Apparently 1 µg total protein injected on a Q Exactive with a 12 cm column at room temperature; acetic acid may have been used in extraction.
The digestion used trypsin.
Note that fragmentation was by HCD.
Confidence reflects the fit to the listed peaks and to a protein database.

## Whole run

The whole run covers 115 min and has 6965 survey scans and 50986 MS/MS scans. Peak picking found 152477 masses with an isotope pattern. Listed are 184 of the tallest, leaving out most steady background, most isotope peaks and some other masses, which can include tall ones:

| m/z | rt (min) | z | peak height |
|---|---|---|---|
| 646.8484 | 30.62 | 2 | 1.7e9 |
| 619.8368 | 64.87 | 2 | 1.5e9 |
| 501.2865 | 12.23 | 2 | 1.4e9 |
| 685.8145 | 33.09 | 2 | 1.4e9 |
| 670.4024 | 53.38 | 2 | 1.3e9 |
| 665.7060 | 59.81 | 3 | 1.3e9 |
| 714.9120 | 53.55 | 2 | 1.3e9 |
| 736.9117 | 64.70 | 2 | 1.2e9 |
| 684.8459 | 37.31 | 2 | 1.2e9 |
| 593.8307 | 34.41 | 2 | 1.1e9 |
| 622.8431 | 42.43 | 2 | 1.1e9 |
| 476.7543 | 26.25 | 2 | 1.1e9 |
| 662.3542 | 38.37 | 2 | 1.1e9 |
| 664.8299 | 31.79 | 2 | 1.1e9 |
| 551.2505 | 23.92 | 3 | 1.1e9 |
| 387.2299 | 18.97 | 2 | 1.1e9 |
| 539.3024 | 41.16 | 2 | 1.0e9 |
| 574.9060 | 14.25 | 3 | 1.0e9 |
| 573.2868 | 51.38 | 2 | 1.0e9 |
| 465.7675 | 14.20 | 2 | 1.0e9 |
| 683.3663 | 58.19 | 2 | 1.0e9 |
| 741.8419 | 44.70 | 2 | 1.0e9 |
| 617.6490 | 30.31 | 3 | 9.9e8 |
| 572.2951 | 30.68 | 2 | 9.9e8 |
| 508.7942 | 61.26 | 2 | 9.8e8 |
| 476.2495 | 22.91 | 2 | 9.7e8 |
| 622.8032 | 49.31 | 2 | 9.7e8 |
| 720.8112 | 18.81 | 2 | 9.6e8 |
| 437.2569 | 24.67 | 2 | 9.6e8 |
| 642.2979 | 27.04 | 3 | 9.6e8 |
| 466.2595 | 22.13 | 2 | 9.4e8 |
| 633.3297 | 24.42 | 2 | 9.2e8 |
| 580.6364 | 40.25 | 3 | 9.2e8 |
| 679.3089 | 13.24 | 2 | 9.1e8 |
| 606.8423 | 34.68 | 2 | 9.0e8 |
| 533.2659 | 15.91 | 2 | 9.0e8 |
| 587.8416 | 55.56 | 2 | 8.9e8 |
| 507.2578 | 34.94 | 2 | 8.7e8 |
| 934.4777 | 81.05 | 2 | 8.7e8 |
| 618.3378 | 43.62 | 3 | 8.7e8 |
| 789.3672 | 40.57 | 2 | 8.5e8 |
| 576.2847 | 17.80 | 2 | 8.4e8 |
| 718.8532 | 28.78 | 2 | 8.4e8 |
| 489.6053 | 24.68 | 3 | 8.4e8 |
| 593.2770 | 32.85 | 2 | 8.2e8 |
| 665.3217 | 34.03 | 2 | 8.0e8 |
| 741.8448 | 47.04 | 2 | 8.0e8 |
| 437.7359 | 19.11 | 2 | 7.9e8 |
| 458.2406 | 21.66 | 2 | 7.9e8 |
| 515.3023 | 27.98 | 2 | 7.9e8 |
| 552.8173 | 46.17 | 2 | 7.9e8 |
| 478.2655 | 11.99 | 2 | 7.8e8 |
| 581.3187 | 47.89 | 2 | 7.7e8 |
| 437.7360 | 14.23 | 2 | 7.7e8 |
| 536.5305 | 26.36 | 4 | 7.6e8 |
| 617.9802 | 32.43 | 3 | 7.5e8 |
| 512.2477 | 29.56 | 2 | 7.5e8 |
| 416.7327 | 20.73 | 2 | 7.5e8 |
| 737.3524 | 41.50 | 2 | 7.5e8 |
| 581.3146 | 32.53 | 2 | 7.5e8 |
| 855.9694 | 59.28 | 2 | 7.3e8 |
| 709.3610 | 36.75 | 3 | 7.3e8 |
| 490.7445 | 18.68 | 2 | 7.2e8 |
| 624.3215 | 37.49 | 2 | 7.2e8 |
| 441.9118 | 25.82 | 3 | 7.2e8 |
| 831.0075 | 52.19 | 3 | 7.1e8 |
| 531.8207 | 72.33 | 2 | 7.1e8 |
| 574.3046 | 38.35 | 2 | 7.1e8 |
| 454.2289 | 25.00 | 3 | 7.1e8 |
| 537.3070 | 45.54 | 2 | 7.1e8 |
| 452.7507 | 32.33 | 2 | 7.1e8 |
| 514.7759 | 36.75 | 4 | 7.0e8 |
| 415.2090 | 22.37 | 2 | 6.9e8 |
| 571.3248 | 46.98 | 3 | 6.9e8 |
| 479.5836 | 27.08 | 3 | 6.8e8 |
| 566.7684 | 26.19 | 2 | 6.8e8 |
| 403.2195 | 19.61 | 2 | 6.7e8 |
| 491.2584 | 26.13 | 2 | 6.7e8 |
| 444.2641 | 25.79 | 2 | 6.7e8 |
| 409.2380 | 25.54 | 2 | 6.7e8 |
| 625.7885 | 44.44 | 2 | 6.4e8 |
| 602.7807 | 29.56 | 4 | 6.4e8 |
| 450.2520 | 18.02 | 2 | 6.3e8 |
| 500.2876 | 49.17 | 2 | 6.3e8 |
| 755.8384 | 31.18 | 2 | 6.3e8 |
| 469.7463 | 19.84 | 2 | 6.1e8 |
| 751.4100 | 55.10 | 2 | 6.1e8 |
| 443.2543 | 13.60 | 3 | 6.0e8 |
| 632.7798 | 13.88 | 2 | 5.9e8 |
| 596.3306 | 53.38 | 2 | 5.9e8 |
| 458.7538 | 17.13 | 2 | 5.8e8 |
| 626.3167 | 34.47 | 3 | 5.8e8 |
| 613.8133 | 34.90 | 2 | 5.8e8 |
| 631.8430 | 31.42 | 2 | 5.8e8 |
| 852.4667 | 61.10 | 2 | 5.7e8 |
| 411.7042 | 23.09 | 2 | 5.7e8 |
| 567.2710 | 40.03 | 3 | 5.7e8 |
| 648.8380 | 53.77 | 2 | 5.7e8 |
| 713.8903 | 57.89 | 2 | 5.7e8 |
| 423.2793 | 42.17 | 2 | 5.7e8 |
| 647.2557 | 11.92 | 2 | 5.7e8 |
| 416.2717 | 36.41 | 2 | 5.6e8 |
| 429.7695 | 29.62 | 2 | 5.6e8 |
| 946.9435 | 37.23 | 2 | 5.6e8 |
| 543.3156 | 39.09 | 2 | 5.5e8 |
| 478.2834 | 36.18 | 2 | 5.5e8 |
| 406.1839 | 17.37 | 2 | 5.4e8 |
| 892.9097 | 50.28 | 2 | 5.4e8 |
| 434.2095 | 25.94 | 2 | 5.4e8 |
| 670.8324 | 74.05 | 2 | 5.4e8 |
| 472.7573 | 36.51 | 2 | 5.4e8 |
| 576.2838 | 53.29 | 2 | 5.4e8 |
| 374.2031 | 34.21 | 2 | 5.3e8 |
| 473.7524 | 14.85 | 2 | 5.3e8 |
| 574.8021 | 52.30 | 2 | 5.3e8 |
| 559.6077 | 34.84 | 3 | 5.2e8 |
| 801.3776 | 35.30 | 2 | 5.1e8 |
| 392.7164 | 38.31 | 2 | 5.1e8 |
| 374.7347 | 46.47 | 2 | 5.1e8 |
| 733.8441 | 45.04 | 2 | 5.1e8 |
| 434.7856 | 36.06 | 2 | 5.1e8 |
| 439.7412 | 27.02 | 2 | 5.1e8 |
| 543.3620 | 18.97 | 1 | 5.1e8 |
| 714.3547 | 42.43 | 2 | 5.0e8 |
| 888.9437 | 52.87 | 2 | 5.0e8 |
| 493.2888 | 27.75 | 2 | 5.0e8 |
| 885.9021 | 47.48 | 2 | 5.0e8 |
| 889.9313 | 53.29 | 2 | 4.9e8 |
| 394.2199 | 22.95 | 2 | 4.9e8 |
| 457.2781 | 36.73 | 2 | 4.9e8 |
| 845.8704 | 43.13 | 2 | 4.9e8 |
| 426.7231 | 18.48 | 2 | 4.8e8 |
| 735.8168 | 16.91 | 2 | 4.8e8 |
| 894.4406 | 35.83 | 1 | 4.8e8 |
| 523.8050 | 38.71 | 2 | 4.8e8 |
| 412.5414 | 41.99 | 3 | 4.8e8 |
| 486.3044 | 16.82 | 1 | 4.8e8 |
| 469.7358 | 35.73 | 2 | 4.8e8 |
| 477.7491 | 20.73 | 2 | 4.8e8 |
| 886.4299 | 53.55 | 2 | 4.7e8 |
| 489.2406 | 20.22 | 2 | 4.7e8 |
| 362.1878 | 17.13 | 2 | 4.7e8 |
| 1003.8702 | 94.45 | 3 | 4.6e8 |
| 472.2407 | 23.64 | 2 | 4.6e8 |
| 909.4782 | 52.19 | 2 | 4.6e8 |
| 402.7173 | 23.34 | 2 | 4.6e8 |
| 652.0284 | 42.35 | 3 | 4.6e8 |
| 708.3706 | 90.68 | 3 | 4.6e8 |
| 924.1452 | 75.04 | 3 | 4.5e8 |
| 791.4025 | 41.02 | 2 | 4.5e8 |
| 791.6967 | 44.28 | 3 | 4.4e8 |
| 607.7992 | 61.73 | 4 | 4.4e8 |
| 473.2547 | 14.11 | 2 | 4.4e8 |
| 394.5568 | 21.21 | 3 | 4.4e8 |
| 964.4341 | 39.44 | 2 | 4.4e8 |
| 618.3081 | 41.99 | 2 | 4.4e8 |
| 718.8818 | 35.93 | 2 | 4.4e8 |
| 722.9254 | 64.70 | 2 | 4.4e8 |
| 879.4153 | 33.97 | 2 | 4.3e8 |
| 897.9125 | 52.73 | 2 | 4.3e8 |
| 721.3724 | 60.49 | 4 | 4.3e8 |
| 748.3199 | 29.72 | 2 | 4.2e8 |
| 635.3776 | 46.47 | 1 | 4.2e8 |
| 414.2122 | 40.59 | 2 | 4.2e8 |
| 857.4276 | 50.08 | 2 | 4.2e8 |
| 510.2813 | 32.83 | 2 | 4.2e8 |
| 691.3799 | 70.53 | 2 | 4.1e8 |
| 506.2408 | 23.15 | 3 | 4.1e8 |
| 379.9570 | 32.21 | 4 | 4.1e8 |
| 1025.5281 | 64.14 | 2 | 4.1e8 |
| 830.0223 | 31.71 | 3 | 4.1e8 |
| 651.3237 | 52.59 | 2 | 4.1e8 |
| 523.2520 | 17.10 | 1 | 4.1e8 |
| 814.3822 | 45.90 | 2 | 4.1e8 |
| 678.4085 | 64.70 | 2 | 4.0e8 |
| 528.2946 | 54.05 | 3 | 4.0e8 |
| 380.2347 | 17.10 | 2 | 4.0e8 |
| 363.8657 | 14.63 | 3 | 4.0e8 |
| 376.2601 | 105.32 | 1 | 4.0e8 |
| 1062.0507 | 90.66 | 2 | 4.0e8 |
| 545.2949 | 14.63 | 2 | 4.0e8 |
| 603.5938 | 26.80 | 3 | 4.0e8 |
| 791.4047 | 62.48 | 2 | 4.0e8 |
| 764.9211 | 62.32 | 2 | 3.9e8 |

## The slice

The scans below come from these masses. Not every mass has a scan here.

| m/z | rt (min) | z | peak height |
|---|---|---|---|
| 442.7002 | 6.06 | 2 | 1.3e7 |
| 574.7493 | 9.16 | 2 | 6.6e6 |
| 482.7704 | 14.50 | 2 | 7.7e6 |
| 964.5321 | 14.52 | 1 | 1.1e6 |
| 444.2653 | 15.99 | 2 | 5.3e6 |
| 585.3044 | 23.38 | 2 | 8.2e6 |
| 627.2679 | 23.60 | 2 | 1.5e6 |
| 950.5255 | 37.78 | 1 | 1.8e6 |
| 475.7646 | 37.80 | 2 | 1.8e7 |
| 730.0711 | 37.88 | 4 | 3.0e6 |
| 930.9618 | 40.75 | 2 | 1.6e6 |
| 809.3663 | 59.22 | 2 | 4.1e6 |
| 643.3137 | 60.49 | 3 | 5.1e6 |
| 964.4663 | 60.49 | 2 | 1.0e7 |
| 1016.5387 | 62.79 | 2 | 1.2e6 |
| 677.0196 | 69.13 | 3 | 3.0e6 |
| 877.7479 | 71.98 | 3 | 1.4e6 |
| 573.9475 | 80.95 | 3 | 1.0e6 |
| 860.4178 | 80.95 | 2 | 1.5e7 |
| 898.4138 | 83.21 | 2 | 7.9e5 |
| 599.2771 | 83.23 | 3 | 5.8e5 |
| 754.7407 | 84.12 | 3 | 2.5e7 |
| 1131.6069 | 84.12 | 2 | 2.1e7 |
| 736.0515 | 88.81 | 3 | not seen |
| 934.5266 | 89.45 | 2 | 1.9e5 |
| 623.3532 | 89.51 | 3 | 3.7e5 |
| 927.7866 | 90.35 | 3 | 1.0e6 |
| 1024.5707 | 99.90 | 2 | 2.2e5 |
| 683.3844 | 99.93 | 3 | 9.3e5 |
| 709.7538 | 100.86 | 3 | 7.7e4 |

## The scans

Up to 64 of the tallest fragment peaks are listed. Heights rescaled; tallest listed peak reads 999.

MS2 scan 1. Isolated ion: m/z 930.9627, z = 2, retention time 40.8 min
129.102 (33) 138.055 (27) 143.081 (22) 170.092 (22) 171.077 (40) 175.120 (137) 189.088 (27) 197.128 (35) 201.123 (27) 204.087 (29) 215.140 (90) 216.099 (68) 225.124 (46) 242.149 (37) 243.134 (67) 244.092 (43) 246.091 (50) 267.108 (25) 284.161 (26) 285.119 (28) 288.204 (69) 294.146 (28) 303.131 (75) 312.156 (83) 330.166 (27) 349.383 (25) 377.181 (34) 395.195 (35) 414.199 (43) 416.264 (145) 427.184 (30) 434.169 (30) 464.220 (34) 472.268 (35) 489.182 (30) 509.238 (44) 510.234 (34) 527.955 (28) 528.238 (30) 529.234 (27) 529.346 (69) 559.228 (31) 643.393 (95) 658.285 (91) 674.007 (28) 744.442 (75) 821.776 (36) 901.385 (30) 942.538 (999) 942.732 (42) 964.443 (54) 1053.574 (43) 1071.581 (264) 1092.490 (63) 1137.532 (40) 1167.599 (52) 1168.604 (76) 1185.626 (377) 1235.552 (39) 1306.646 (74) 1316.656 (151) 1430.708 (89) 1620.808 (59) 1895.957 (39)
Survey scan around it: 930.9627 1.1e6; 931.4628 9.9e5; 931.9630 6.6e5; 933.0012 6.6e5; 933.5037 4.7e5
Peaks accounted for: y1 +R = 175.120, y2 +I = 288.204, y3 +Q = 416.264, y4 +I = 529.346, y5 +N = 643.393, y6 +T = 744.442, y8 +PT = 942.538, y9 +E = 1071.581, y10 +N = 1185.626, y11 +M = 1316.656, y12 +N = 1430.708, b2 +EL = 243.134, b3 +S = 330.166, y9-H2O = 1053.574, y10-NH3 = 1168.604, b2-H2O = 225.124, b3-H2O = 312.156, b5-NH3 = 528.238, b6-H2O = 658.285, b8-H2O = 901.385, a2 = 215.140, internal ST-H2O = 171.077, internal ST = 189.088, internal LS = 201.123, internal TN = 216.099, internal IQ = 242.149, internal NE = 244.092, internal NM = 246.091, internal STN-H2O = 285.119, internal STN = 303.131, internal PTTN = 414.199, internal STNM = 434.169
Top hit: ELSTNMNEPTTNIQIR (0.99)

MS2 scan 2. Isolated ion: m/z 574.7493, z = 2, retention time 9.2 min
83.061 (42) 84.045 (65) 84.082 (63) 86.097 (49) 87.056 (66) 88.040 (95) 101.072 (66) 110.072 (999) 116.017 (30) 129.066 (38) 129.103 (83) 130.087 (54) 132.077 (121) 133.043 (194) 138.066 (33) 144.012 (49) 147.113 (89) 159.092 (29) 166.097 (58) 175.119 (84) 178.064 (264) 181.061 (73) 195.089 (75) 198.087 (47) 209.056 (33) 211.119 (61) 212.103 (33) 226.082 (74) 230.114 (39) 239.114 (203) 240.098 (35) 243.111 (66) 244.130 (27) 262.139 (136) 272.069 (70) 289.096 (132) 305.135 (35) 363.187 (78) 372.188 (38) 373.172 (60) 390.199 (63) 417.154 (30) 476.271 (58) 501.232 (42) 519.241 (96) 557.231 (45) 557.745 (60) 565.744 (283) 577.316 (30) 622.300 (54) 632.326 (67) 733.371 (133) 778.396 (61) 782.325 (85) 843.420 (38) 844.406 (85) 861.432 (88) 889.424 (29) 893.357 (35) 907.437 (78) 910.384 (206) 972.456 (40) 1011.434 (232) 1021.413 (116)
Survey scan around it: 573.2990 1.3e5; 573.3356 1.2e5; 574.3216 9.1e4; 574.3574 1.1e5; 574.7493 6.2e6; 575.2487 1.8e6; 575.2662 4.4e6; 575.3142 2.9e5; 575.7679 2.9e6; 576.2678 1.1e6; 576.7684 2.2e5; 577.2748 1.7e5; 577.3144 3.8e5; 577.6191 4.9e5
Peaks accounted for: y1 +R = 175.119, y5 = 622.300, y6 +C[Carbamidomethyl] = 782.325, y7 +Q = 910.384, y8 +T = 1011.434, b2 +HT = 239.114, y7-NH3 = 893.357, a2 = 211.119, precursor-H2O 2+ = 565.744, immonium Q-NH3 = 84.045, immonium Q = 101.072, immonium H = 110.072, immonium C(cam) = 133.043, immonium W = 159.092
Top hit: HTQC[Carbamidomethyl]SSWSR (0.99)

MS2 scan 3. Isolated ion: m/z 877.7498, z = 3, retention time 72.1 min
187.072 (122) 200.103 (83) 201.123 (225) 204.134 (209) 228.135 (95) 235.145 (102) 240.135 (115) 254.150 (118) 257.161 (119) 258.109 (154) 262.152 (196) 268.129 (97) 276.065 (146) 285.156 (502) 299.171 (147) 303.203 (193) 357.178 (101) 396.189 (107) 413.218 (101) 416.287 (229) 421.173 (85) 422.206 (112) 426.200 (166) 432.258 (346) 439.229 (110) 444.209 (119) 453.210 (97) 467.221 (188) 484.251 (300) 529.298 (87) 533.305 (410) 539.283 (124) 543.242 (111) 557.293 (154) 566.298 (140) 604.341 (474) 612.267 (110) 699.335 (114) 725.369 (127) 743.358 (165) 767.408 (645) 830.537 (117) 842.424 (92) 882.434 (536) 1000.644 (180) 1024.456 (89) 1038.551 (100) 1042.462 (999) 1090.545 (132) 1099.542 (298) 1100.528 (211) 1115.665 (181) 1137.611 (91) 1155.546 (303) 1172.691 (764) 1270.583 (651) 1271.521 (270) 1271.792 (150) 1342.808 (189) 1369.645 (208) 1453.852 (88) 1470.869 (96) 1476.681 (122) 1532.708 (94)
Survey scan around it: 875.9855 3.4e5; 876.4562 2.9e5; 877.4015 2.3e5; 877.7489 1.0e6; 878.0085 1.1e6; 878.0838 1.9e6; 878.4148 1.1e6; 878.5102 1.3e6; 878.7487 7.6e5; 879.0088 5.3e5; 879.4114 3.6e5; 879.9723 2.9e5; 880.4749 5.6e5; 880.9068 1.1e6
Peaks accounted for: y2 +SR = 262.152, y4 +GL = 432.258, y5 +T = 533.305, y6 +A = 604.341, y7 +Y = 767.408, y8 +D = 882.434, y9 +C[Carbamidomethyl] = 1042.462, y10 +I = 1155.546, y11 +D = 1270.583, y12 +V = 1369.645, y13 +Y = 1532.708, b2 +IS = 201.123, b6 = 557.293, b8 +GE = 743.358, b9 +V = 842.424, b14 = 1476.681, y9-H2O = 1024.456, b3-H2O = 254.150, b6-H2O = 539.283, a6 = 529.298, internal EG = 187.072, internal VQ = 228.135, internal QE = 258.109, internal C[Carbamidomethyl]D = 276.065, internal EVQ = 357.178, internal QEY = 421.173
Top hit: ISAEGVGEVQEYVDIC[Carbamidomethyl]DYATGLSR (0.99)

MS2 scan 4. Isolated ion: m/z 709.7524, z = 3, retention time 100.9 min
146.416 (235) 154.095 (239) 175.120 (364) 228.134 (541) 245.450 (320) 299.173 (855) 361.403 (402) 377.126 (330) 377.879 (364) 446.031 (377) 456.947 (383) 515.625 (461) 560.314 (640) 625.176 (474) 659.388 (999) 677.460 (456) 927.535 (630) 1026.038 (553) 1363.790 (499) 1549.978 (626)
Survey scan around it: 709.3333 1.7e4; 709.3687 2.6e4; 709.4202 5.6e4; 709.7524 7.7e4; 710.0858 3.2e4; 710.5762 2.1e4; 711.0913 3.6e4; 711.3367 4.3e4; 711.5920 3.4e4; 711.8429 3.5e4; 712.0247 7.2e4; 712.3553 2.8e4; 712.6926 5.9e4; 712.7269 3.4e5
Peaks accounted for: y1 +R = 175.120, y6 = 560.314, y7 +V = 659.388, b2 +LN = 228.134, b3 +A = 299.173
Top hit: LNALPLYIQISQIVGGIASR picked at isotope +1 (0.90)

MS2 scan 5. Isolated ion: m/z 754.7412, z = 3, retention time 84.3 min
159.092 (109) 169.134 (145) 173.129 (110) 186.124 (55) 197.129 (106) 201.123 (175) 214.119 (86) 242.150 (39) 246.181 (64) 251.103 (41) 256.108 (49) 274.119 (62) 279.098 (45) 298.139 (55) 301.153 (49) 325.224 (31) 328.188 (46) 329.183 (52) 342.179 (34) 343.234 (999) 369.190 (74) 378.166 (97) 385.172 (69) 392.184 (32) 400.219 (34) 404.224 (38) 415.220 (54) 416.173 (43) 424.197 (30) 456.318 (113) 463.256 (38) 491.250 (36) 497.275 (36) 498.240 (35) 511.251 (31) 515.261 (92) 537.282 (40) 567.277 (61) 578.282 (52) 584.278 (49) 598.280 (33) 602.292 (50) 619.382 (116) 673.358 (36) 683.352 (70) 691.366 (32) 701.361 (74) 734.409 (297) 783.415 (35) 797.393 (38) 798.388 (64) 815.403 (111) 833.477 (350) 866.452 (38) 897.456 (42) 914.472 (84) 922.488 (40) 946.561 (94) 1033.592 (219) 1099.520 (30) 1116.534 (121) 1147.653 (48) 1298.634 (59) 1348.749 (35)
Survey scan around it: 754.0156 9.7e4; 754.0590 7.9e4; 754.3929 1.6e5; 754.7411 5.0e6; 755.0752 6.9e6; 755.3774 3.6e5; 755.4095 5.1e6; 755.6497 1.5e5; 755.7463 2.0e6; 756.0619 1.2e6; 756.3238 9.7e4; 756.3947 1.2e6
Peaks accounted for: y2 +VK = 246.181, y3 +P = 343.234, y4 +I = 456.318, y5 +Y = 619.382, y6 +D = 734.409, y7 +V = 833.477, y8 +L = 946.561, y9 +S = 1033.592, b2 +WS = 274.119, b4 +LQ = 515.261, b5 +S = 602.292, b6 +V = 701.361, b7 +N = 815.403, b8 +V = 914.472, b10 +SD = 1116.534, y3-H2O = 325.224, b2-H2O = 256.108, b3-H2O = 369.190, b4-NH3 = 498.240, b5-H2O = 584.278, b6-H2O = 683.352, b7-H2O = 797.393, b12-H2O = 1298.634, internal PV-CO = 169.134, internal SL-CO = 173.129, internal VN-CO = 186.124, internal PV = 197.129, internal SL = 201.123, internal VN = 214.119, internal LQ = 242.150, internal DY-CO = 251.103, internal DY = 279.098, internal SVN = 301.153, internal LVD = 328.188, internal SLQ = 329.183, internal VDY = 378.166, internal DYI = 392.184, internal SVNV = 400.219, internal VSDI = 415.220, internal LVDY = 491.250, immonium W = 159.092
Top hit: WSLQSVNVSDISLVDYIPVK (0.99)

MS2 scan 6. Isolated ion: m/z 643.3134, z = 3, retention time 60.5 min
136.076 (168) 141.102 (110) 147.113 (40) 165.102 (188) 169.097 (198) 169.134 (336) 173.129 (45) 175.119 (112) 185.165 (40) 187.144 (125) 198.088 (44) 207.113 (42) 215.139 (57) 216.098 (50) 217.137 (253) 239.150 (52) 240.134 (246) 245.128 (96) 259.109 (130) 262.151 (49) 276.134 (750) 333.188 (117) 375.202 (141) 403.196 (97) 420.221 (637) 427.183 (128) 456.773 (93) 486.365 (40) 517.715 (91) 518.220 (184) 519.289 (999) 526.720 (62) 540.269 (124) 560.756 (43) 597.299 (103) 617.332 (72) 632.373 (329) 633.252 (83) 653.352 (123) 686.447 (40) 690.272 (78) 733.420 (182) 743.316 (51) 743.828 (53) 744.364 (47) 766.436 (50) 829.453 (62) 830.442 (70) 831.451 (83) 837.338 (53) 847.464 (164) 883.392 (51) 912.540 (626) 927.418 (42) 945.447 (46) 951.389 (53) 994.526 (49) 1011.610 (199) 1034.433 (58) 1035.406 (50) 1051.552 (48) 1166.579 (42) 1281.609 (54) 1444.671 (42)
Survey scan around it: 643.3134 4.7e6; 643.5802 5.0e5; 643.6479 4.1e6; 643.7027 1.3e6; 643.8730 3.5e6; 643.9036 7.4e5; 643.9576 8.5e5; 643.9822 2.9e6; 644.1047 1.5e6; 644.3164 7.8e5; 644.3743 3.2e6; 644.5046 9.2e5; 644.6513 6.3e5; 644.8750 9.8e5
Peaks accounted for: y1 +R = 175.119, y2 +S = 262.151, y3 +A = 333.188, y4 +S = 420.221, y5 +V = 519.289, y6 +L = 632.373, y7 +T = 733.420, y8 +N = 847.464, y9 +F = 994.526, y10 +G = 1051.552, y11 +D = 1166.579, y12 +D = 1281.609, y13 +Y = 1444.671, y4-NH3 = 403.196, y8-H2O = 829.453, y8-NH3 = 830.442, a2 = 217.137, internal PA-CO = 141.102, internal PA = 169.097, internal TL-CO = 187.144, internal NT-H2O = 198.088, internal TL = 215.139, internal NT = 216.098, internal PAA = 240.134, internal PAAYDD = 633.252, immonium Y = 136.076
Top hit: LMPAAYDDGFNTLVSASR (0.99)
Probably mixed in: FQVPEAEILLK [z=2] - y1 = 147.113, b2 = 276.134, b3 = 375.202, y4 = 486.365, y6 = 686.447, y8 = 912.540, y9 = 1011.610

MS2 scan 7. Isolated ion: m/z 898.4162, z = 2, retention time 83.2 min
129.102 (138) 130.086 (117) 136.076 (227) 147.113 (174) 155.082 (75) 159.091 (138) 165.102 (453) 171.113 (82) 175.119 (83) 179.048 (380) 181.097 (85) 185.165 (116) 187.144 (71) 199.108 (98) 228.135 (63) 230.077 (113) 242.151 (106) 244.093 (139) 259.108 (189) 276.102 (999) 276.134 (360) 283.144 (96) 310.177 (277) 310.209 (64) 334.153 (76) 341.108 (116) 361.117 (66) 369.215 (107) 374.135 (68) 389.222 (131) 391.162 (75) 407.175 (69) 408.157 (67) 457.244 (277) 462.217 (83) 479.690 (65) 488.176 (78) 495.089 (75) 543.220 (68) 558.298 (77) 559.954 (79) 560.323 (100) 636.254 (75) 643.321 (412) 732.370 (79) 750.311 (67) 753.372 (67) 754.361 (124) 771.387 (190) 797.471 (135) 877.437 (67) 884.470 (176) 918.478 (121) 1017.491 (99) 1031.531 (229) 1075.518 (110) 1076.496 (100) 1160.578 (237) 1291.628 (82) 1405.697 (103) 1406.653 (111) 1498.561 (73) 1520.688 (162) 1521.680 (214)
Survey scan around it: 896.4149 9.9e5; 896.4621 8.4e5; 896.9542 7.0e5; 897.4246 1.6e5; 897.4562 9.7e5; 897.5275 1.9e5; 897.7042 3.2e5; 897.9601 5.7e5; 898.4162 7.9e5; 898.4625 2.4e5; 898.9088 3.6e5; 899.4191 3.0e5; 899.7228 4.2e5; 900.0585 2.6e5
Peaks accounted for: y1 +K = 147.113, y2 +Y = 310.177, y3 +F = 457.244, y4 +W = 643.321, y5 +Q = 771.387, y6 +L = 884.470, y7 +F = 1031.531, y8 +E = 1160.578, y9 +M = 1291.628, y11 +DN = 1520.688, b2 +FQ = 276.134, b3 +D = 391.162, b5 +NM = 636.254, y1-H2O = 129.102, y1-NH3 = 130.086, y5-NH3 = 754.361, b2-NH3 = 259.108, b3-NH3 = 374.135, b4-NH3 = 488.176, internal DNM = 361.117, internal FLQ = 389.222, internal MEF = 408.157, internal QWF = 462.217, immonium Y = 136.076, immonium W = 159.091, y11 13C = 1521.680
Top hit: FQDNMEFLQWFYK (0.99)

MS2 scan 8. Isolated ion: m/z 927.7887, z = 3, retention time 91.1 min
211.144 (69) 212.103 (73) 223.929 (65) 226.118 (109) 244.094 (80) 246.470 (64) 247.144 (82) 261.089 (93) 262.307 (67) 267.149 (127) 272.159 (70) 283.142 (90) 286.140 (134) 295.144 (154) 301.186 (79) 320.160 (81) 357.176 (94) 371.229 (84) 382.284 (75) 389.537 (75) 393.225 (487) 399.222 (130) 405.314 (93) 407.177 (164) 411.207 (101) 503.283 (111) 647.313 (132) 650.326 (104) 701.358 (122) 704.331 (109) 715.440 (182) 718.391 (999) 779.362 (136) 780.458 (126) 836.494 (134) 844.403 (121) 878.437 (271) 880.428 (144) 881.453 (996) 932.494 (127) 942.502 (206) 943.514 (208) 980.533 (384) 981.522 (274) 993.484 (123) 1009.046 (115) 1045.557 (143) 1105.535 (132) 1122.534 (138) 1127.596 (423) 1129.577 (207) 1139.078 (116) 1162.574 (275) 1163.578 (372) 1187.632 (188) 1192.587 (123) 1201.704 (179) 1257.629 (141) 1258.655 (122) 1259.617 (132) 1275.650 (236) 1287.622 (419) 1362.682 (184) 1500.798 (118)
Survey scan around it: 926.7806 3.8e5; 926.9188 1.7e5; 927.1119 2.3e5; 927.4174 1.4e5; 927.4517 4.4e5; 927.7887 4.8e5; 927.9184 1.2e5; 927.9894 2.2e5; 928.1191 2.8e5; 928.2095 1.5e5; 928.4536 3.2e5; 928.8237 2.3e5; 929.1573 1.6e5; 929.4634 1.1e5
Peaks accounted for: none
Top hit: unidentified

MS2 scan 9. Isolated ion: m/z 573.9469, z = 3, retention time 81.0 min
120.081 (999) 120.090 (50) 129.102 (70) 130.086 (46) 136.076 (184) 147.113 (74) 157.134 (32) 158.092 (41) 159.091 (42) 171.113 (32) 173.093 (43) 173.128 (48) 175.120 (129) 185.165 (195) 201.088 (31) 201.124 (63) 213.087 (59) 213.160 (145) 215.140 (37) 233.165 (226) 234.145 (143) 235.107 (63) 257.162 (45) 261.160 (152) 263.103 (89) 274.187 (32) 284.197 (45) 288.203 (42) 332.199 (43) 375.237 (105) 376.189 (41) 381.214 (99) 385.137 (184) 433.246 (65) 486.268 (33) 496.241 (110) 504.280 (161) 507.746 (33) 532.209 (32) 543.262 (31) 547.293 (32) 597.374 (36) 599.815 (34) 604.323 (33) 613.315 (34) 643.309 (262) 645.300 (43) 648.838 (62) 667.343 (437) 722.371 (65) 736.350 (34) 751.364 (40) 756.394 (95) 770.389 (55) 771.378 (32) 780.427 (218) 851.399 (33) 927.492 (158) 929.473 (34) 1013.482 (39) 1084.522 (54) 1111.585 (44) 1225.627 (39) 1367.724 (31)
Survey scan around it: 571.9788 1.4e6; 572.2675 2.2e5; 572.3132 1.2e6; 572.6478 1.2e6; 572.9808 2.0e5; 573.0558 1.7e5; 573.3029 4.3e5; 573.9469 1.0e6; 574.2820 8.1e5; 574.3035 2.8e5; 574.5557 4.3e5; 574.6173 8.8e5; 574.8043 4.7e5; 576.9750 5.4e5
Peaks accounted for: y1 +K = 147.113, y2 +S = 234.145, y3 +F = 381.214, y4 +D = 496.241, y5 +F = 643.309, y6 +L = 756.394, b2 +LF = 261.160, b3 +A = 332.199, b4 +T = 433.246, y1-H2O = 129.102, y1-NH3 = 130.086, a2 = 233.165, internal DFL = 376.189, internal PDGD = 385.137, immonium F = 120.081
Top hit: LFATPDGDFLFDFSK (0.99)
Probably mixed in: VLAQGIHFSASNAAFLYETVR [z=4] - y1 = 175.120, b2 = 213.160, y2 = 274.187, b3 = 284.197, y3 = 375.237, y4 = 504.280, y5 = 667.343, y6 = 780.427, y7 = 927.492, b11 = 1111.585, b12 = 1225.627

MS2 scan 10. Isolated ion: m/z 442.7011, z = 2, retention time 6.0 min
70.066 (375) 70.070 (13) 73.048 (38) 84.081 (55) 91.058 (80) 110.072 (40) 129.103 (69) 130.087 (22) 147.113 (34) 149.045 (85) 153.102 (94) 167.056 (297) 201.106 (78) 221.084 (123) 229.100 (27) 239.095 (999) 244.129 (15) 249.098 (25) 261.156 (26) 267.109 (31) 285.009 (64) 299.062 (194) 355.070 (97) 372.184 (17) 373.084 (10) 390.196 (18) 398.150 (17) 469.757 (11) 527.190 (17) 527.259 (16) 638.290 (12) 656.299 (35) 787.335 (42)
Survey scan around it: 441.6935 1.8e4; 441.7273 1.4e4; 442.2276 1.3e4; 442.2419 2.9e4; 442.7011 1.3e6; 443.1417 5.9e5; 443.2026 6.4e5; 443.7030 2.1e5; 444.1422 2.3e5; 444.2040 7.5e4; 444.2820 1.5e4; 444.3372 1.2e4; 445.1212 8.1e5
Peaks accounted for: y1 +K = 147.113, y2 +N = 261.156, y3 +E = 390.196, y4 +H = 527.259, y5 +E = 656.299, y6 +M = 787.335, b2 +PM = 229.100, y1-H2O = 129.103, y1-NH3 = 130.087, y2-NH3 = 244.129, y3-H2O = 372.184, y5-H2O = 638.290, a2 = 201.106, internal EH-H2O = 249.098, internal EH = 267.109, internal MEH = 398.150, internal MEHE = 527.190, immonium P = 70.066, immonium K-NH3 = 84.081, immonium H = 110.072
Top hit: PMEHENK (0.95)

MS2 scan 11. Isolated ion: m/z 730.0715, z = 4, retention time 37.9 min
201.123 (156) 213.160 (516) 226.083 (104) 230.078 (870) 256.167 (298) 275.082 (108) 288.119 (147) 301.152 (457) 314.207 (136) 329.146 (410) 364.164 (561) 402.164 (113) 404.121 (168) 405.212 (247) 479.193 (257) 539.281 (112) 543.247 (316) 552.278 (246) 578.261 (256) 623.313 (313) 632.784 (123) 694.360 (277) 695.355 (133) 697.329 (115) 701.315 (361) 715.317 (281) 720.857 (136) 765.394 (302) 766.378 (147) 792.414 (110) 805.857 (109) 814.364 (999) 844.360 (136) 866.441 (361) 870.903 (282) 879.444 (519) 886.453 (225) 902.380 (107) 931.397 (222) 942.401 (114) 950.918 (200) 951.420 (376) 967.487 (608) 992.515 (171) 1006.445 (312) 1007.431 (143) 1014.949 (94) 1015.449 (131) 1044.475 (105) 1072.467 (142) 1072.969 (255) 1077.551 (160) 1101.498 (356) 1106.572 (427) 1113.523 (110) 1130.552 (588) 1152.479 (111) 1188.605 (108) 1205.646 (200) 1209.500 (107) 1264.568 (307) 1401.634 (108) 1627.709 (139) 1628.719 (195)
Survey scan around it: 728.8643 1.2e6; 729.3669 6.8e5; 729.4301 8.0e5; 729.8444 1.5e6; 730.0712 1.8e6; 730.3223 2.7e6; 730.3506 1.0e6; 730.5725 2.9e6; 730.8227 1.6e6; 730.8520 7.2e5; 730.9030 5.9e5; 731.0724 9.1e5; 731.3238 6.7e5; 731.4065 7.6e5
Peaks accounted for: y3 +GC[Carbamidomethyl]K = 364.164, y4 +D = 479.193, y5 +V = 578.261, y6 +H = 715.317, y7 +E = 844.360, y8 +S = 931.397, y9 +L = 1044.475, y10 +G = 1101.498, y11 +Y = 1264.568, y11 2+ = 632.784, y12 +H = 1401.634, y12 2+ = 701.315, y14 +PE = 1627.709, y14 2+ = 814.364, y14 3+ = 543.247, y15 2+ +L = 870.903, y16 2+ +C[Carbamidomethyl] = 950.918, y17 2+ +Q = 1014.949, y18 2+ +D = 1072.467, y19 2+ +C[Carbamidomethyl] = 1152.479, y20 2+ +N = 1209.500, y23 3+ +TGE = 902.380, b2 +LV = 213.160, b3 +T = 314.207, y14-NH3 2+ = 805.857, y16-NH3 2+ = 942.401, y17-NH3 2+ = 1006.445, internal VT = 201.123, internal NC[Carbamidomethyl] = 275.082, internal TGE = 288.119, internal TGEN = 402.164, internal ENC[Carbamidomethyl] = 404.121, internal PEHYGL = 697.329, y16 2+ 13C = 951.420, y17 2+ 13C = 1015.449, y18 2+ 13C = 1072.969, y14 13C = 1628.719
Top hit: LVTGENC[Carbamidomethyl]DQC[Carbamidomethyl]LPEHYGLSEHVDGC[Carbamidomethyl]K (0.99)
Probably mixed in: AAIVNISSTAASVEK [z=2] - b3 = 256.167, y8 = 792.414, y9 = 879.444, y11 = 1106.572, y12 = 1205.646

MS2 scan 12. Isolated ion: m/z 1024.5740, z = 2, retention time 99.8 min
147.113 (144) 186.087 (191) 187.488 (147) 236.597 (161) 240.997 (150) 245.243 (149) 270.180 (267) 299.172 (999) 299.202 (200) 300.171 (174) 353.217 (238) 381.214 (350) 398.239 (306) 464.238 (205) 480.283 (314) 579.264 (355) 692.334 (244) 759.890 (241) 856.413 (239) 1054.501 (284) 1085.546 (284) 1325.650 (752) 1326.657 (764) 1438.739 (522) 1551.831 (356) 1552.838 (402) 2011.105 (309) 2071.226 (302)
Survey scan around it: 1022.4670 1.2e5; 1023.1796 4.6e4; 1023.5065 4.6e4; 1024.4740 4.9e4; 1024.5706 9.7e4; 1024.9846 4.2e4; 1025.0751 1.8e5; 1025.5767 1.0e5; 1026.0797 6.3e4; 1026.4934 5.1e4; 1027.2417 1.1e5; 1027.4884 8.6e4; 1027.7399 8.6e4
Peaks accounted for: y1 +K = 147.113, y4 +STE = 464.238, y5 +D = 579.264, y6 +I = 692.334, y9 +AQY = 1054.501, y12 +GTL = 1325.650, y13 +L = 1438.739, y14 +L = 1551.831, b2 +QG = 186.087, b3 +L = 299.172, b4 +V = 398.239, b4-NH3 = 381.214, b5-NH3 = 480.283, internal GLV = 270.180, y12 13C = 1326.657, y14 13C = 1552.838
Top hit: QGLVVLLGTLAQYIDSTEK (0.99)

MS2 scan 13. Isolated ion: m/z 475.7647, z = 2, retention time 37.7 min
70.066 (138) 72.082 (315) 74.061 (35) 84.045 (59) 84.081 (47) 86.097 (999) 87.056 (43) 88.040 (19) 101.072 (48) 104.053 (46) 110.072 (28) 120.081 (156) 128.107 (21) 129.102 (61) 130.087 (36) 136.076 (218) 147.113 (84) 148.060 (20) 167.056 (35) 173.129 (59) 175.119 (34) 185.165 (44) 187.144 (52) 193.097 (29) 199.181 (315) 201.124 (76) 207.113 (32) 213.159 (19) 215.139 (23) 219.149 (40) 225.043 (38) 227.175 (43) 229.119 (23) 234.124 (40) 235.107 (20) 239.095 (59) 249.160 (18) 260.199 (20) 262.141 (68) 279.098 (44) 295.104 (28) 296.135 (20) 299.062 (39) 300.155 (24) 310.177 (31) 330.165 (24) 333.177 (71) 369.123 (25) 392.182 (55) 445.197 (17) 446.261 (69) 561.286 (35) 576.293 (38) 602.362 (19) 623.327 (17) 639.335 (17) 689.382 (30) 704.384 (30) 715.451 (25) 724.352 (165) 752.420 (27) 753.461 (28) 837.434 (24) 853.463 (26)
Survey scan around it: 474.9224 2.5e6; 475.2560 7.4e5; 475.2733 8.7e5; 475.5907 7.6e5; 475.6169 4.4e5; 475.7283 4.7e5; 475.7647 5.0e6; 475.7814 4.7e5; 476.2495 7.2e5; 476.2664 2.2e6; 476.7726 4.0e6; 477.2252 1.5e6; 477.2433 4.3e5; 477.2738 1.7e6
Peaks accounted for: y1 +K = 147.113, y2 +D = 262.141, y3 +A = 333.177, y4 +L = 446.261, y5 +D = 561.286, y6 +Y = 724.352, y7 +I = 837.434, b2 +LI = 227.175, b6 = 689.382, y1-H2O = 129.102, y1-NH3 = 130.087, a2 = 199.181, internal DL-CO = 201.124, internal DL = 229.119, internal YD = 279.098, internal DLA = 300.155, internal IYD = 392.182, immonium K-NH3 = 84.081, immonium L/I = 86.097, immonium D = 88.040, immonium Y = 136.076
Top hit: LIYDLADK (0.99)

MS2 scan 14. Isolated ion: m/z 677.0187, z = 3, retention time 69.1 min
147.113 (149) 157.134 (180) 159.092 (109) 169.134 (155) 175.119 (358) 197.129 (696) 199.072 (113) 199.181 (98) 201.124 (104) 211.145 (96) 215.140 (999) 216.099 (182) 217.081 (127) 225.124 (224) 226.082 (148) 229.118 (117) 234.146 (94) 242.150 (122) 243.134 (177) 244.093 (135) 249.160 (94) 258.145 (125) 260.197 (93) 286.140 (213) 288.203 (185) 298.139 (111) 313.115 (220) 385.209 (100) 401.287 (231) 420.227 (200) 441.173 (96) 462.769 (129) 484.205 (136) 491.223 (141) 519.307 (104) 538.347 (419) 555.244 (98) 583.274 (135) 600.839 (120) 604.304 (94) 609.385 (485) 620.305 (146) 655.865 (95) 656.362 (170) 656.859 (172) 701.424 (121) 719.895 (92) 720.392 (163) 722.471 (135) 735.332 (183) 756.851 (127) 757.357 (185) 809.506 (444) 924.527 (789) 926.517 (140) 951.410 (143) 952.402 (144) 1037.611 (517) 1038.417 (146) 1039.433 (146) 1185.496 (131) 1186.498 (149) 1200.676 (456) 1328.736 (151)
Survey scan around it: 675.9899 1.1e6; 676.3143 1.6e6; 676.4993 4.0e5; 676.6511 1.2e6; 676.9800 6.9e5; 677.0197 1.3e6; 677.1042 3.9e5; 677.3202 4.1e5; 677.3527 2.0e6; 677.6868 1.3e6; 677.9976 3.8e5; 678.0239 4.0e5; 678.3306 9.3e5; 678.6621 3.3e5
Peaks accounted for: y1 +R = 175.119, y2 +I = 288.203, y3 +L = 401.287, y4 +H = 538.347, y5 +A = 609.385, y6 +L = 722.471, y7 +S = 809.506, y8 +D = 924.527, y8 2+ = 462.769, y9 +L = 1037.611, y9 2+ = 519.307, y10 +Y = 1200.676, y10 2+ = 600.839, y11 +Q = 1328.736, b2 +EI = 243.134, y11-H2O 2+ = 655.865, y11-NH3 2+ = 656.362, y12-H2O 2+ = 719.895, y12-NH3 2+ = 720.392, b2-H2O = 225.124, b5-H2O = 555.244, a2 = 215.140, internal SL = 201.124, internal SQ = 216.099, internal EN-H2O = 226.082, internal LD = 229.118, internal EN = 244.093, y11-NH3 2+ 13C = 656.859
Top hit: EIENSQQYLDSLAHLIR (0.99)

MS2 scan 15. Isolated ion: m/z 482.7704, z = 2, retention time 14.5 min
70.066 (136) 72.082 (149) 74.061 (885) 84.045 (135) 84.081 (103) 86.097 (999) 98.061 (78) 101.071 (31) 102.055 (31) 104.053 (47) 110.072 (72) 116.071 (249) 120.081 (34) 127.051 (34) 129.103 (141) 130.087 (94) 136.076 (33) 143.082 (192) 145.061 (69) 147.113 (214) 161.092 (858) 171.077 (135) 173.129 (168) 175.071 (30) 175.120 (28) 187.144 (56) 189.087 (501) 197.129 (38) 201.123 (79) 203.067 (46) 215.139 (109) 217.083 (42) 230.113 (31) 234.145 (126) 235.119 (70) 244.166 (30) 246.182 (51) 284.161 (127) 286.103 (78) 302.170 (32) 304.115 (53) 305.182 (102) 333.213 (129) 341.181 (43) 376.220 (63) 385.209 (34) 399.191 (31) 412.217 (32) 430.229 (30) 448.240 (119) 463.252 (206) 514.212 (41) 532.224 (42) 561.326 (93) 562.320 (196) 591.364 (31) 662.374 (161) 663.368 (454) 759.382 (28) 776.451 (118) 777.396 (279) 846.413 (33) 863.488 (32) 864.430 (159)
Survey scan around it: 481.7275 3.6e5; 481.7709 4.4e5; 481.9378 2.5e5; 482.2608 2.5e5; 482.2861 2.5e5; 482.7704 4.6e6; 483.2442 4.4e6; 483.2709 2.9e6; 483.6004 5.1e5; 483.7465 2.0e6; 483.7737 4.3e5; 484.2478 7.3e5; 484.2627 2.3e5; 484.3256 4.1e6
Peaks accounted for: y1 +K = 147.113, y2 +S = 234.145, y3 +A = 305.182, y4 +A = 376.220, y5 +S = 463.252, y6 +V = 562.320, y7 +T = 663.368, y8 +I = 776.451, y9 +S = 863.488, b2 +TS = 189.087, b3 +I = 302.170, y1-H2O = 129.103, y1-NH3 = 130.087, b2-H2O = 171.077, b3-H2O = 284.161, b4-H2O = 385.209, a1 = 74.061, a2 = 161.092, internal AA = 143.082, internal SI-CO = 173.129, internal IT-CO = 187.144, internal IT-H2O = 197.129, internal SI = 201.123, internal IT = 215.139, internal SAA = 230.113, immonium V = 72.082, immonium K-NH3 = 84.081, immonium L/I = 86.097
Top hit: TSITVSAASK (0.99)
Probably mixed in: TSDTLDSVK [z=2] - y2 = 246.182, b3 = 304.115, y3 = 333.213, y4 = 448.240, y5 = 561.326, y6 = 662.374, y7 = 777.396, y8 = 864.430

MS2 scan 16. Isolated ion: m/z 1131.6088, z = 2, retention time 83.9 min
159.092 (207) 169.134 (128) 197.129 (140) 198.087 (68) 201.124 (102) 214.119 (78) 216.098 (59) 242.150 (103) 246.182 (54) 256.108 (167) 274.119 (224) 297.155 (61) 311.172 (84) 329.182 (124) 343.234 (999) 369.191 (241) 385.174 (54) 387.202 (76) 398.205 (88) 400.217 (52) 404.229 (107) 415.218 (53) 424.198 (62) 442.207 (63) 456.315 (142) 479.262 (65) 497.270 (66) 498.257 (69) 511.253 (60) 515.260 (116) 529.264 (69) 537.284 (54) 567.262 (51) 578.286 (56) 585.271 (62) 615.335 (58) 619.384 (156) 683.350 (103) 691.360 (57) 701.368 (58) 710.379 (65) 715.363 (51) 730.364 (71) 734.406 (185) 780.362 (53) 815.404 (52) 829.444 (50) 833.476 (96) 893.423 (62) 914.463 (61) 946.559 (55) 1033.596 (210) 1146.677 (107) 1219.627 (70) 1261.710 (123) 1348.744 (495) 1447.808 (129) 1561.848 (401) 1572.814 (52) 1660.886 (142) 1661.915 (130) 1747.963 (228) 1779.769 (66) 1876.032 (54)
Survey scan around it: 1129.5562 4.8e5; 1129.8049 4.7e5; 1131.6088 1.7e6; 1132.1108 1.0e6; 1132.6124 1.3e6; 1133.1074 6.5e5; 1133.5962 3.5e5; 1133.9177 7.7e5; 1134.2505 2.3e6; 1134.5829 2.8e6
The same neutral mass as scan 5, in a different charge state and at about the same time. Shared peaks include scan 5's y2, y3, y4, y5, y6, y7, y8 and y9.
Peaks accounted for: y2 +VK = 246.182, y3 +P = 343.234, y4 +I = 456.315, y5 +Y = 619.384, y6 +D = 734.406, y7 +V = 833.476, y8 +L = 946.559, y9 +S = 1033.596, y10 +I = 1146.677, y11 +D = 1261.710, y12 +S = 1348.744, y13 +V = 1447.808, y14 +N = 1561.848, y15 +V = 1660.886, y16 +S = 1747.963, y17 +Q = 1876.032, b2 +WS = 274.119, b3 +L = 387.202, b4 +Q = 515.260, b6 +SV = 701.368, b7 +N = 815.404, b8 +V = 914.463, b2-H2O = 256.108, b3-H2O = 369.191, b5-NH3 = 585.271, b6-H2O = 683.350, internal PV-CO = 169.134, internal PV = 197.129, internal QS-H2O = 198.087, internal SL = 201.124, internal VN = 214.119, internal QS = 216.098, internal LQ = 242.150, internal SLQ-H2O = 311.172, internal SLQ = 329.182, internal SVNV = 400.217, internal VSDI = 415.218, immonium W = 159.092
Top hit: WSLQSVNVSDISLVDYIPVK (0.99)

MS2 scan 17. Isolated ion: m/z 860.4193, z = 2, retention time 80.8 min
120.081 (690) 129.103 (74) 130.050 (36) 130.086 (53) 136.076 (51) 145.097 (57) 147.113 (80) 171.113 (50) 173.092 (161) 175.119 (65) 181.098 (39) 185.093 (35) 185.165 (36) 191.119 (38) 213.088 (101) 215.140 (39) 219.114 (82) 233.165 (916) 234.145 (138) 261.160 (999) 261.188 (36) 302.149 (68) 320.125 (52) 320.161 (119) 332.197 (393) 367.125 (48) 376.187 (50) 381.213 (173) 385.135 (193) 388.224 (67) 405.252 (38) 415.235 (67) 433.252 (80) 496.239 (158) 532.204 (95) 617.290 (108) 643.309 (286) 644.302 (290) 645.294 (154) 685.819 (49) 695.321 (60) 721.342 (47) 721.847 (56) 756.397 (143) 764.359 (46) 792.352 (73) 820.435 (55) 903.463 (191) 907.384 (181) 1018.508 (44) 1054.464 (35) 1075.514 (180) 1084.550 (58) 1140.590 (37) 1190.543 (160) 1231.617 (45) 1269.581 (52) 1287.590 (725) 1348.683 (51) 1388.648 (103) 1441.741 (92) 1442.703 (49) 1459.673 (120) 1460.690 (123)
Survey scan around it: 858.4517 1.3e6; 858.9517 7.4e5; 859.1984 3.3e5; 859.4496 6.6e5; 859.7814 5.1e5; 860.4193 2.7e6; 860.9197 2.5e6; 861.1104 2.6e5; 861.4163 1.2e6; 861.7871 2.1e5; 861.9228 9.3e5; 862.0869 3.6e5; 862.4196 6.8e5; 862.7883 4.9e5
Same neutral mass as scan 9, at another charge and at about the same time. The peaks in common include scan 9's b2, b3, y1, y2, y3, y4, y5 and y6.
Peaks accounted for: y1 +K = 147.113, y2 +S = 234.145, y3 +F = 381.213, y4 +D = 496.239, y5 +F = 643.309, y6 +L = 756.397, y7 +F = 903.463, y9 +GD = 1075.514, y10 +D = 1190.543, y11 +P = 1287.590, y11 2+ = 644.302, y12 +T = 1388.648, y13 +A = 1459.673, b2 +LF = 261.160, b3 +A = 332.197, y1-H2O = 129.103, y1-NH3 = 130.086, y11-H2O = 1269.581, y12-H2O 2+ = 685.819, y13-H2O 2+ = 721.342, b4-H2O = 415.235, a2 = 233.165, internal AT-CO = 145.097, internal AT = 173.092, internal PD-CO = 185.093, internal FA-CO = 191.119, internal PD = 213.088, internal FA = 219.114, internal FAT-H2O = 302.149, internal GDF = 320.125, internal FAT = 320.161, internal DFL = 376.187, internal PDGD = 385.135, internal PDGDF = 532.204, immonium F = 120.081, y13-H2O 2+ 13C = 721.847
Top hit: LFATPDGDFLFDFSK (0.99)

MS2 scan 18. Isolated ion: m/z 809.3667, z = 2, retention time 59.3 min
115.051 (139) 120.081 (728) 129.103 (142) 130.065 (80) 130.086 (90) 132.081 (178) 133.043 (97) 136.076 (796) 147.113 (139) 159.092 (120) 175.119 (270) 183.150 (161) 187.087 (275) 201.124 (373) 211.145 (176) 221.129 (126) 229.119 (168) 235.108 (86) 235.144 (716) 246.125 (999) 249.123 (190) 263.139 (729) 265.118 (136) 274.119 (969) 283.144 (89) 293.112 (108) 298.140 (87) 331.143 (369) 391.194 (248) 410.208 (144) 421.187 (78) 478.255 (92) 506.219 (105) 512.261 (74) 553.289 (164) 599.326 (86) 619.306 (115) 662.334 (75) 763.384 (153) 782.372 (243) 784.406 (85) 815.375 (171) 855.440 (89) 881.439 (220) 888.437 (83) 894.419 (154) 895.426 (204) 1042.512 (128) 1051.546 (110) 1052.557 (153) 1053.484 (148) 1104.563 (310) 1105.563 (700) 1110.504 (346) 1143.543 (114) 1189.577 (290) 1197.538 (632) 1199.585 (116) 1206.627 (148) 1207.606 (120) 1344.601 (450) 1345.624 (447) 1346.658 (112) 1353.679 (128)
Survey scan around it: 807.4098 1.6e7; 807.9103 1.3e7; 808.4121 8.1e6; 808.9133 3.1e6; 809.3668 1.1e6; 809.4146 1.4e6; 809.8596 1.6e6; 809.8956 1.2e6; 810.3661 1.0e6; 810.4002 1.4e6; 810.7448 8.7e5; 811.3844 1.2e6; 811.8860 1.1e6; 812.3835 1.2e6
Peaks accounted for: y1 +R = 175.119, y3 +TD = 391.194, y4 +D = 506.219, y5 +L = 619.306, y6 +Y = 782.372, y7 +V = 881.439, y9 +GD = 1053.484, y10 +G = 1110.504, y11 +S = 1197.538, y12 +F = 1344.601, b2 +SW = 274.119, b3 +F = 421.187, a2 = 246.125, internal GG = 115.051, internal LD-CO = 201.124, internal LD = 229.119, internal FS = 235.108, immonium F = 120.081, immonium Y = 136.076, immonium W = 159.092
Top hit: SWFSGGDVYLDTDR (0.99)
Probably mixed in: VYFTPLMTSDELAK [z=2] - y1 = 147.113, b2 = 263.139, b3 = 410.208, y6 = 662.334, y7 = 763.384, y8 = 894.419, y10 = 1104.563

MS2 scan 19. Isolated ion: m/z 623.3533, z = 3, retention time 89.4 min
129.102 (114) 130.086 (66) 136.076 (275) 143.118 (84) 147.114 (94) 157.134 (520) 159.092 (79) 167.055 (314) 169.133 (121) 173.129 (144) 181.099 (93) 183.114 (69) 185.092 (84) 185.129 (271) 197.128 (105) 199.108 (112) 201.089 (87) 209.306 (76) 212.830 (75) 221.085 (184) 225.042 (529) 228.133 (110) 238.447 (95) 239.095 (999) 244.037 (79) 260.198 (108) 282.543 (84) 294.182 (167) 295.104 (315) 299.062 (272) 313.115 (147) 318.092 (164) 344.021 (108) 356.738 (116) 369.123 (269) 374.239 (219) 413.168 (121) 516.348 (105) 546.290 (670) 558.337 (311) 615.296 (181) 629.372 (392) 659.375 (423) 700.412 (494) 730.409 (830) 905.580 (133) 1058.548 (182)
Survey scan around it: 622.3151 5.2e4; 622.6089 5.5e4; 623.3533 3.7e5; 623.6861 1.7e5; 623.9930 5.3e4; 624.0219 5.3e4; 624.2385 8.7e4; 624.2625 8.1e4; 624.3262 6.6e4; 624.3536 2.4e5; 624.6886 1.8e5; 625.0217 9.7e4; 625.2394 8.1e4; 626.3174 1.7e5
Peaks accounted for: y1 +K = 147.114, y2 +L = 260.198, y3 +N = 374.239, y5 +GD = 546.290, y6 +I = 659.375, y7 +A = 730.409, b2 +AI = 185.129, b6 = 615.296, y1-H2O = 129.102, y1-NH3 = 130.086, a2 = 157.134, internal DDS = 318.092
Top hit: AIDDSLLPTLVAIGDNLK (0.90)
Probably mixed in: IPSFGIDGTVALAAGLNVR [z=3] - y5 = 558.337, y6 = 629.372, y7 = 700.412, b11 = 1058.548

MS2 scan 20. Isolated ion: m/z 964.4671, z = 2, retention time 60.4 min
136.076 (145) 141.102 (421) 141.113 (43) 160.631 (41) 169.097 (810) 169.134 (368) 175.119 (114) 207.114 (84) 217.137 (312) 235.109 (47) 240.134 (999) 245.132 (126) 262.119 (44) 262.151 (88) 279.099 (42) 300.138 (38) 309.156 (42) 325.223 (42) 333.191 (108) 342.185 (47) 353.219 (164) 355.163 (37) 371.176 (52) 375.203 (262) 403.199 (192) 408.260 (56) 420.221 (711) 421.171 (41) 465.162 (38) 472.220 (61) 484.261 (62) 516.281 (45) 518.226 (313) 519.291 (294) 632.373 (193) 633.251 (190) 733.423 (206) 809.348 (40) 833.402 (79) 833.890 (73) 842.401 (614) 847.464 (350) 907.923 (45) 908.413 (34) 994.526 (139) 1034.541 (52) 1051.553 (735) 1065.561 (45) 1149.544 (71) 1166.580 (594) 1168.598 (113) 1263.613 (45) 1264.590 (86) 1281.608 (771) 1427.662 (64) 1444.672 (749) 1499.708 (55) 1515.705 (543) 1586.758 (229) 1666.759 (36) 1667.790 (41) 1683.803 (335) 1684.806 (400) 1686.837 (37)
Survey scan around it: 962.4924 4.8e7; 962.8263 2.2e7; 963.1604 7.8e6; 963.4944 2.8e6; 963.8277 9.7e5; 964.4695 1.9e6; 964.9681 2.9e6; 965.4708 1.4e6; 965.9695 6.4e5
Same neutral mass as scan 6, at another charge and at about the same time. Shared peaks include scan 6's y6, y7, y8, y9, y10, y11, y12 and y13.
Peaks accounted for: y1 +R = 175.119, y2 +S = 262.151, y3 +A = 333.191, y4 +S = 420.221, y5 +V = 519.291, y6 +L = 632.373, y7 +T = 733.423, y8 +N = 847.464, y9 +F = 994.526, y10 +G = 1051.553, y11 +D = 1166.580, y12 +D = 1281.608, y13 +Y = 1444.672, y14 +A = 1515.705, y15 +A = 1586.758, y16 +P = 1683.803, y16 2+ = 842.401, y17 2+ +M = 907.923, b2 +LM = 245.132, b3 +P = 342.185, b5 +AA = 484.261, y11-NH3 = 1149.544, y12-NH3 = 1264.590, y16-H2O 2+ = 833.402, y16-NH3 2+ = 833.890, a2 = 217.137, internal PA-CO = 141.102, internal PA = 169.097, internal AY-CO = 207.114, internal AY = 235.109, internal PAA = 240.134, internal FN = 262.119, internal YD = 279.099, internal MPA = 300.138, internal MPAA = 371.176, internal PAAY = 403.199, internal AAYD = 421.171, internal AYDD = 465.162, internal PAAYD = 518.226, internal PAAYDD = 633.251, immonium Y = 136.076, y16 13C = 1684.806
Top hit: LMPAAYDDGFNTLVSASR (0.99)

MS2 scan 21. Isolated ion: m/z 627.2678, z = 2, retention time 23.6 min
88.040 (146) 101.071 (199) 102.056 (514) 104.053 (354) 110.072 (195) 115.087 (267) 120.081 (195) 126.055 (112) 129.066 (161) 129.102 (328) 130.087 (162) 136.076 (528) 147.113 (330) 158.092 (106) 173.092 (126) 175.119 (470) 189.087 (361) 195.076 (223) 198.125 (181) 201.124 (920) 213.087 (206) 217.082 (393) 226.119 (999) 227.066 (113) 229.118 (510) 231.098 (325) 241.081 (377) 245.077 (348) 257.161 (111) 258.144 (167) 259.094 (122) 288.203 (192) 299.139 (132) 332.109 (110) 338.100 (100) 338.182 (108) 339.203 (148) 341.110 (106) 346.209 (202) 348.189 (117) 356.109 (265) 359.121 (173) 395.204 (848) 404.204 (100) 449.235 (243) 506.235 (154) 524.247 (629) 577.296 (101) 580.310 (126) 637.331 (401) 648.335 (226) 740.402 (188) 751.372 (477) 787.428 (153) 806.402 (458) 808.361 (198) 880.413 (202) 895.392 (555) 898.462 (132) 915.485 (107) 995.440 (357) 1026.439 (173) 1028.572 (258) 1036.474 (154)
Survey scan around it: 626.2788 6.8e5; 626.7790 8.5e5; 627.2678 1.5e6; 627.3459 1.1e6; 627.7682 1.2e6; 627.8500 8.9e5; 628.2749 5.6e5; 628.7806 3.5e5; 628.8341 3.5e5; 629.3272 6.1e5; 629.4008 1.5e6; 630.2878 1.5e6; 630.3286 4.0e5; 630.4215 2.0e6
Peaks accounted for: y1 +R = 175.119, y2 +Y = 338.182, y3 +G = 395.204, y4 +E = 524.247, y5 +L = 637.331, y6 +N = 751.372, y7 +E = 880.413, y8 +D = 995.440, b2 +EE = 259.094, y1-NH3 = 158.092, y4-H2O = 506.235, b2-H2O = 241.081, b3-H2O = 356.109, a1 = 102.056, a2 = 231.098, internal DEN-H2O = 341.110, internal DEN = 359.121, immonium D = 88.040, immonium Y = 136.076
Top hit: EEDENLEGYR (0.99)

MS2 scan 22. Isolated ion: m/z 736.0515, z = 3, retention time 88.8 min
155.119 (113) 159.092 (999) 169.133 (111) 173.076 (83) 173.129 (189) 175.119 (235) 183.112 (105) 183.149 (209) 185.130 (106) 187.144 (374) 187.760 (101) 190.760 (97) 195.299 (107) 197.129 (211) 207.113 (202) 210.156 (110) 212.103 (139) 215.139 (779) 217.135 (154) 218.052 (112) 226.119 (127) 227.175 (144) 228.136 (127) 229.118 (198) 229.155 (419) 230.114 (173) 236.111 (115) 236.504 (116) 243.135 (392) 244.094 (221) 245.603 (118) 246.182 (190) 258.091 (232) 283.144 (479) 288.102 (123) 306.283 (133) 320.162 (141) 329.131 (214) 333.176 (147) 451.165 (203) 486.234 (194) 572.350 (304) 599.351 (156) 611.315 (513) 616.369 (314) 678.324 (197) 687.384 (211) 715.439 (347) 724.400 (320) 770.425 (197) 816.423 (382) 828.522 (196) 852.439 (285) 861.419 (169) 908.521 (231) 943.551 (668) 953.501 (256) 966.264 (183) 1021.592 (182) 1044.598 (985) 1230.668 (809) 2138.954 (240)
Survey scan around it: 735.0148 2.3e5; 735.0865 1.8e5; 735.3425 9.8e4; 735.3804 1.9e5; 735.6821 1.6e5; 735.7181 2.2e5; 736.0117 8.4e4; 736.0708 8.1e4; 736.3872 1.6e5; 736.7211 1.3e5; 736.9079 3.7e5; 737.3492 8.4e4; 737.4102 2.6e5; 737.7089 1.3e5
Peaks accounted for: none
Top hit: unassigned
Seems to contain ions of: LEWTDLVQELVK [z=2] - b2 = 243.135, y2 = 246.182, y5 = 616.369, y6 = 715.439, y7 = 828.522, y8 = 943.551, y9 = 1044.598, y10 = 1230.668

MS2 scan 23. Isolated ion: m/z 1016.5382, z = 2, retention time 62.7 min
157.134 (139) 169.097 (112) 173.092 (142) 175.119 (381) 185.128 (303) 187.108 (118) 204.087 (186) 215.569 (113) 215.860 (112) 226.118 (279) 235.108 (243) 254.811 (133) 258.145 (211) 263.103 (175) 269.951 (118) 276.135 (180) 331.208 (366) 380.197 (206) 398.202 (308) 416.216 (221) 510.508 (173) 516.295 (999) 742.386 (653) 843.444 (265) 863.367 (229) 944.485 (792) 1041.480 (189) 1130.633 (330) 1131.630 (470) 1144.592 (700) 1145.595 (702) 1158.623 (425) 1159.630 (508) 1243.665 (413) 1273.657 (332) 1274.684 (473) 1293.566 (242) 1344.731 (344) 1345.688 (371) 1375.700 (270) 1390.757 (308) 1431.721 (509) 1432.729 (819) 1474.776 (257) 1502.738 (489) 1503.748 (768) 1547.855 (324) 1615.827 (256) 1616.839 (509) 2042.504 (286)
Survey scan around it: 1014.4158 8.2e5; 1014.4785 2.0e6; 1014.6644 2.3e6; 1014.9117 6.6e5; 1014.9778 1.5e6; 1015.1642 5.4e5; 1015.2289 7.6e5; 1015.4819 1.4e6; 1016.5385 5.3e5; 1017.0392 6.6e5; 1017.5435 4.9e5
Peaks accounted for: y1 +R = 175.119, y3 +VG = 331.208, y7 = 742.386, y8 +T = 843.444, y9 +T = 944.485, y11 +SI = 1144.592, y12 +V = 1243.665, y13 +T = 1344.731, b2 +AI = 185.128, b12-NH3 = 1273.657, a2 = 157.134, internal TPAQ = 398.202, internal QTVS = 416.216, y11 13C = 1145.595
Top hit: AIIDFQTVSITTPAQDVGR (0.99)

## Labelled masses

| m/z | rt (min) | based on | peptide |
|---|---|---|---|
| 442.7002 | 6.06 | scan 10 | PMEHENK |
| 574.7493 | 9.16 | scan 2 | HTQC[Carbamidomethyl]SSWSR |
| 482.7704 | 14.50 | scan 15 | TSITVSAASK |
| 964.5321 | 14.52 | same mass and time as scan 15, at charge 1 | TSITVSAASK |
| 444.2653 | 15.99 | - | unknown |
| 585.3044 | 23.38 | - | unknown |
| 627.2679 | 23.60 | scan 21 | EEDENLEGYR |
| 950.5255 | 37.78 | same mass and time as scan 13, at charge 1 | LIYDLADK |
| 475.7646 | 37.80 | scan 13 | LIYDLADK |
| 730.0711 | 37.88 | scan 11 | LVTGENC[Carbamidomethyl]DQC[Carbamidomethyl]LPEHYGLSEHVDGC[Carbamidomethyl]K |
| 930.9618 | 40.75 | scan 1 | ELSTNMNEPTTNIQIR |
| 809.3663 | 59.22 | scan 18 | SWFSGGDVYLDTDR |
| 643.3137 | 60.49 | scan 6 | LMPAAYDDGFNTLVSASR |
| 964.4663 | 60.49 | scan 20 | LMPAAYDDGFNTLVSASR |
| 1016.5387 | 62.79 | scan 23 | AIIDFQTVSITTPAQDVGR |
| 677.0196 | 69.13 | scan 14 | EIENSQQYLDSLAHLIR |
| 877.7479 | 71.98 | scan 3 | ISAEGVGEVQEYVDIC[Carbamidomethyl]DYATGLSR |
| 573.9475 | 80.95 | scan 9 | LFATPDGDFLFDFSK |
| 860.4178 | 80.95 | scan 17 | LFATPDGDFLFDFSK |
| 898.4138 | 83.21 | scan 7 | FQDNMEFLQWFYK |
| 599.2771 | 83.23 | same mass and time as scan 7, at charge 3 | FQDNMEFLQWFYK |
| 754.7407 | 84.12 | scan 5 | WSLQSVNVSDISLVDYIPVK |
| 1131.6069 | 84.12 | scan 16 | WSLQSVNVSDISLVDYIPVK |
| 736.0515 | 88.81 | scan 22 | unknown |
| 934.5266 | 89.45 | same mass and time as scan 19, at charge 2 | AIDDSLLPTLVAIGDNLK |
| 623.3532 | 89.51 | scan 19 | AIDDSLLPTLVAIGDNLK |
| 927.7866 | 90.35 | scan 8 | unknown |
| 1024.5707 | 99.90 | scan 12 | QGLVVLLGTLAQYIDSTEK |
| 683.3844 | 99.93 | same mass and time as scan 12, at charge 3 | QGLVVLLGTLAQYIDSTEK |
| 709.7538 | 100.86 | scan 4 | LNALPLYIQISQIVGGIASR picked at isotope +1 |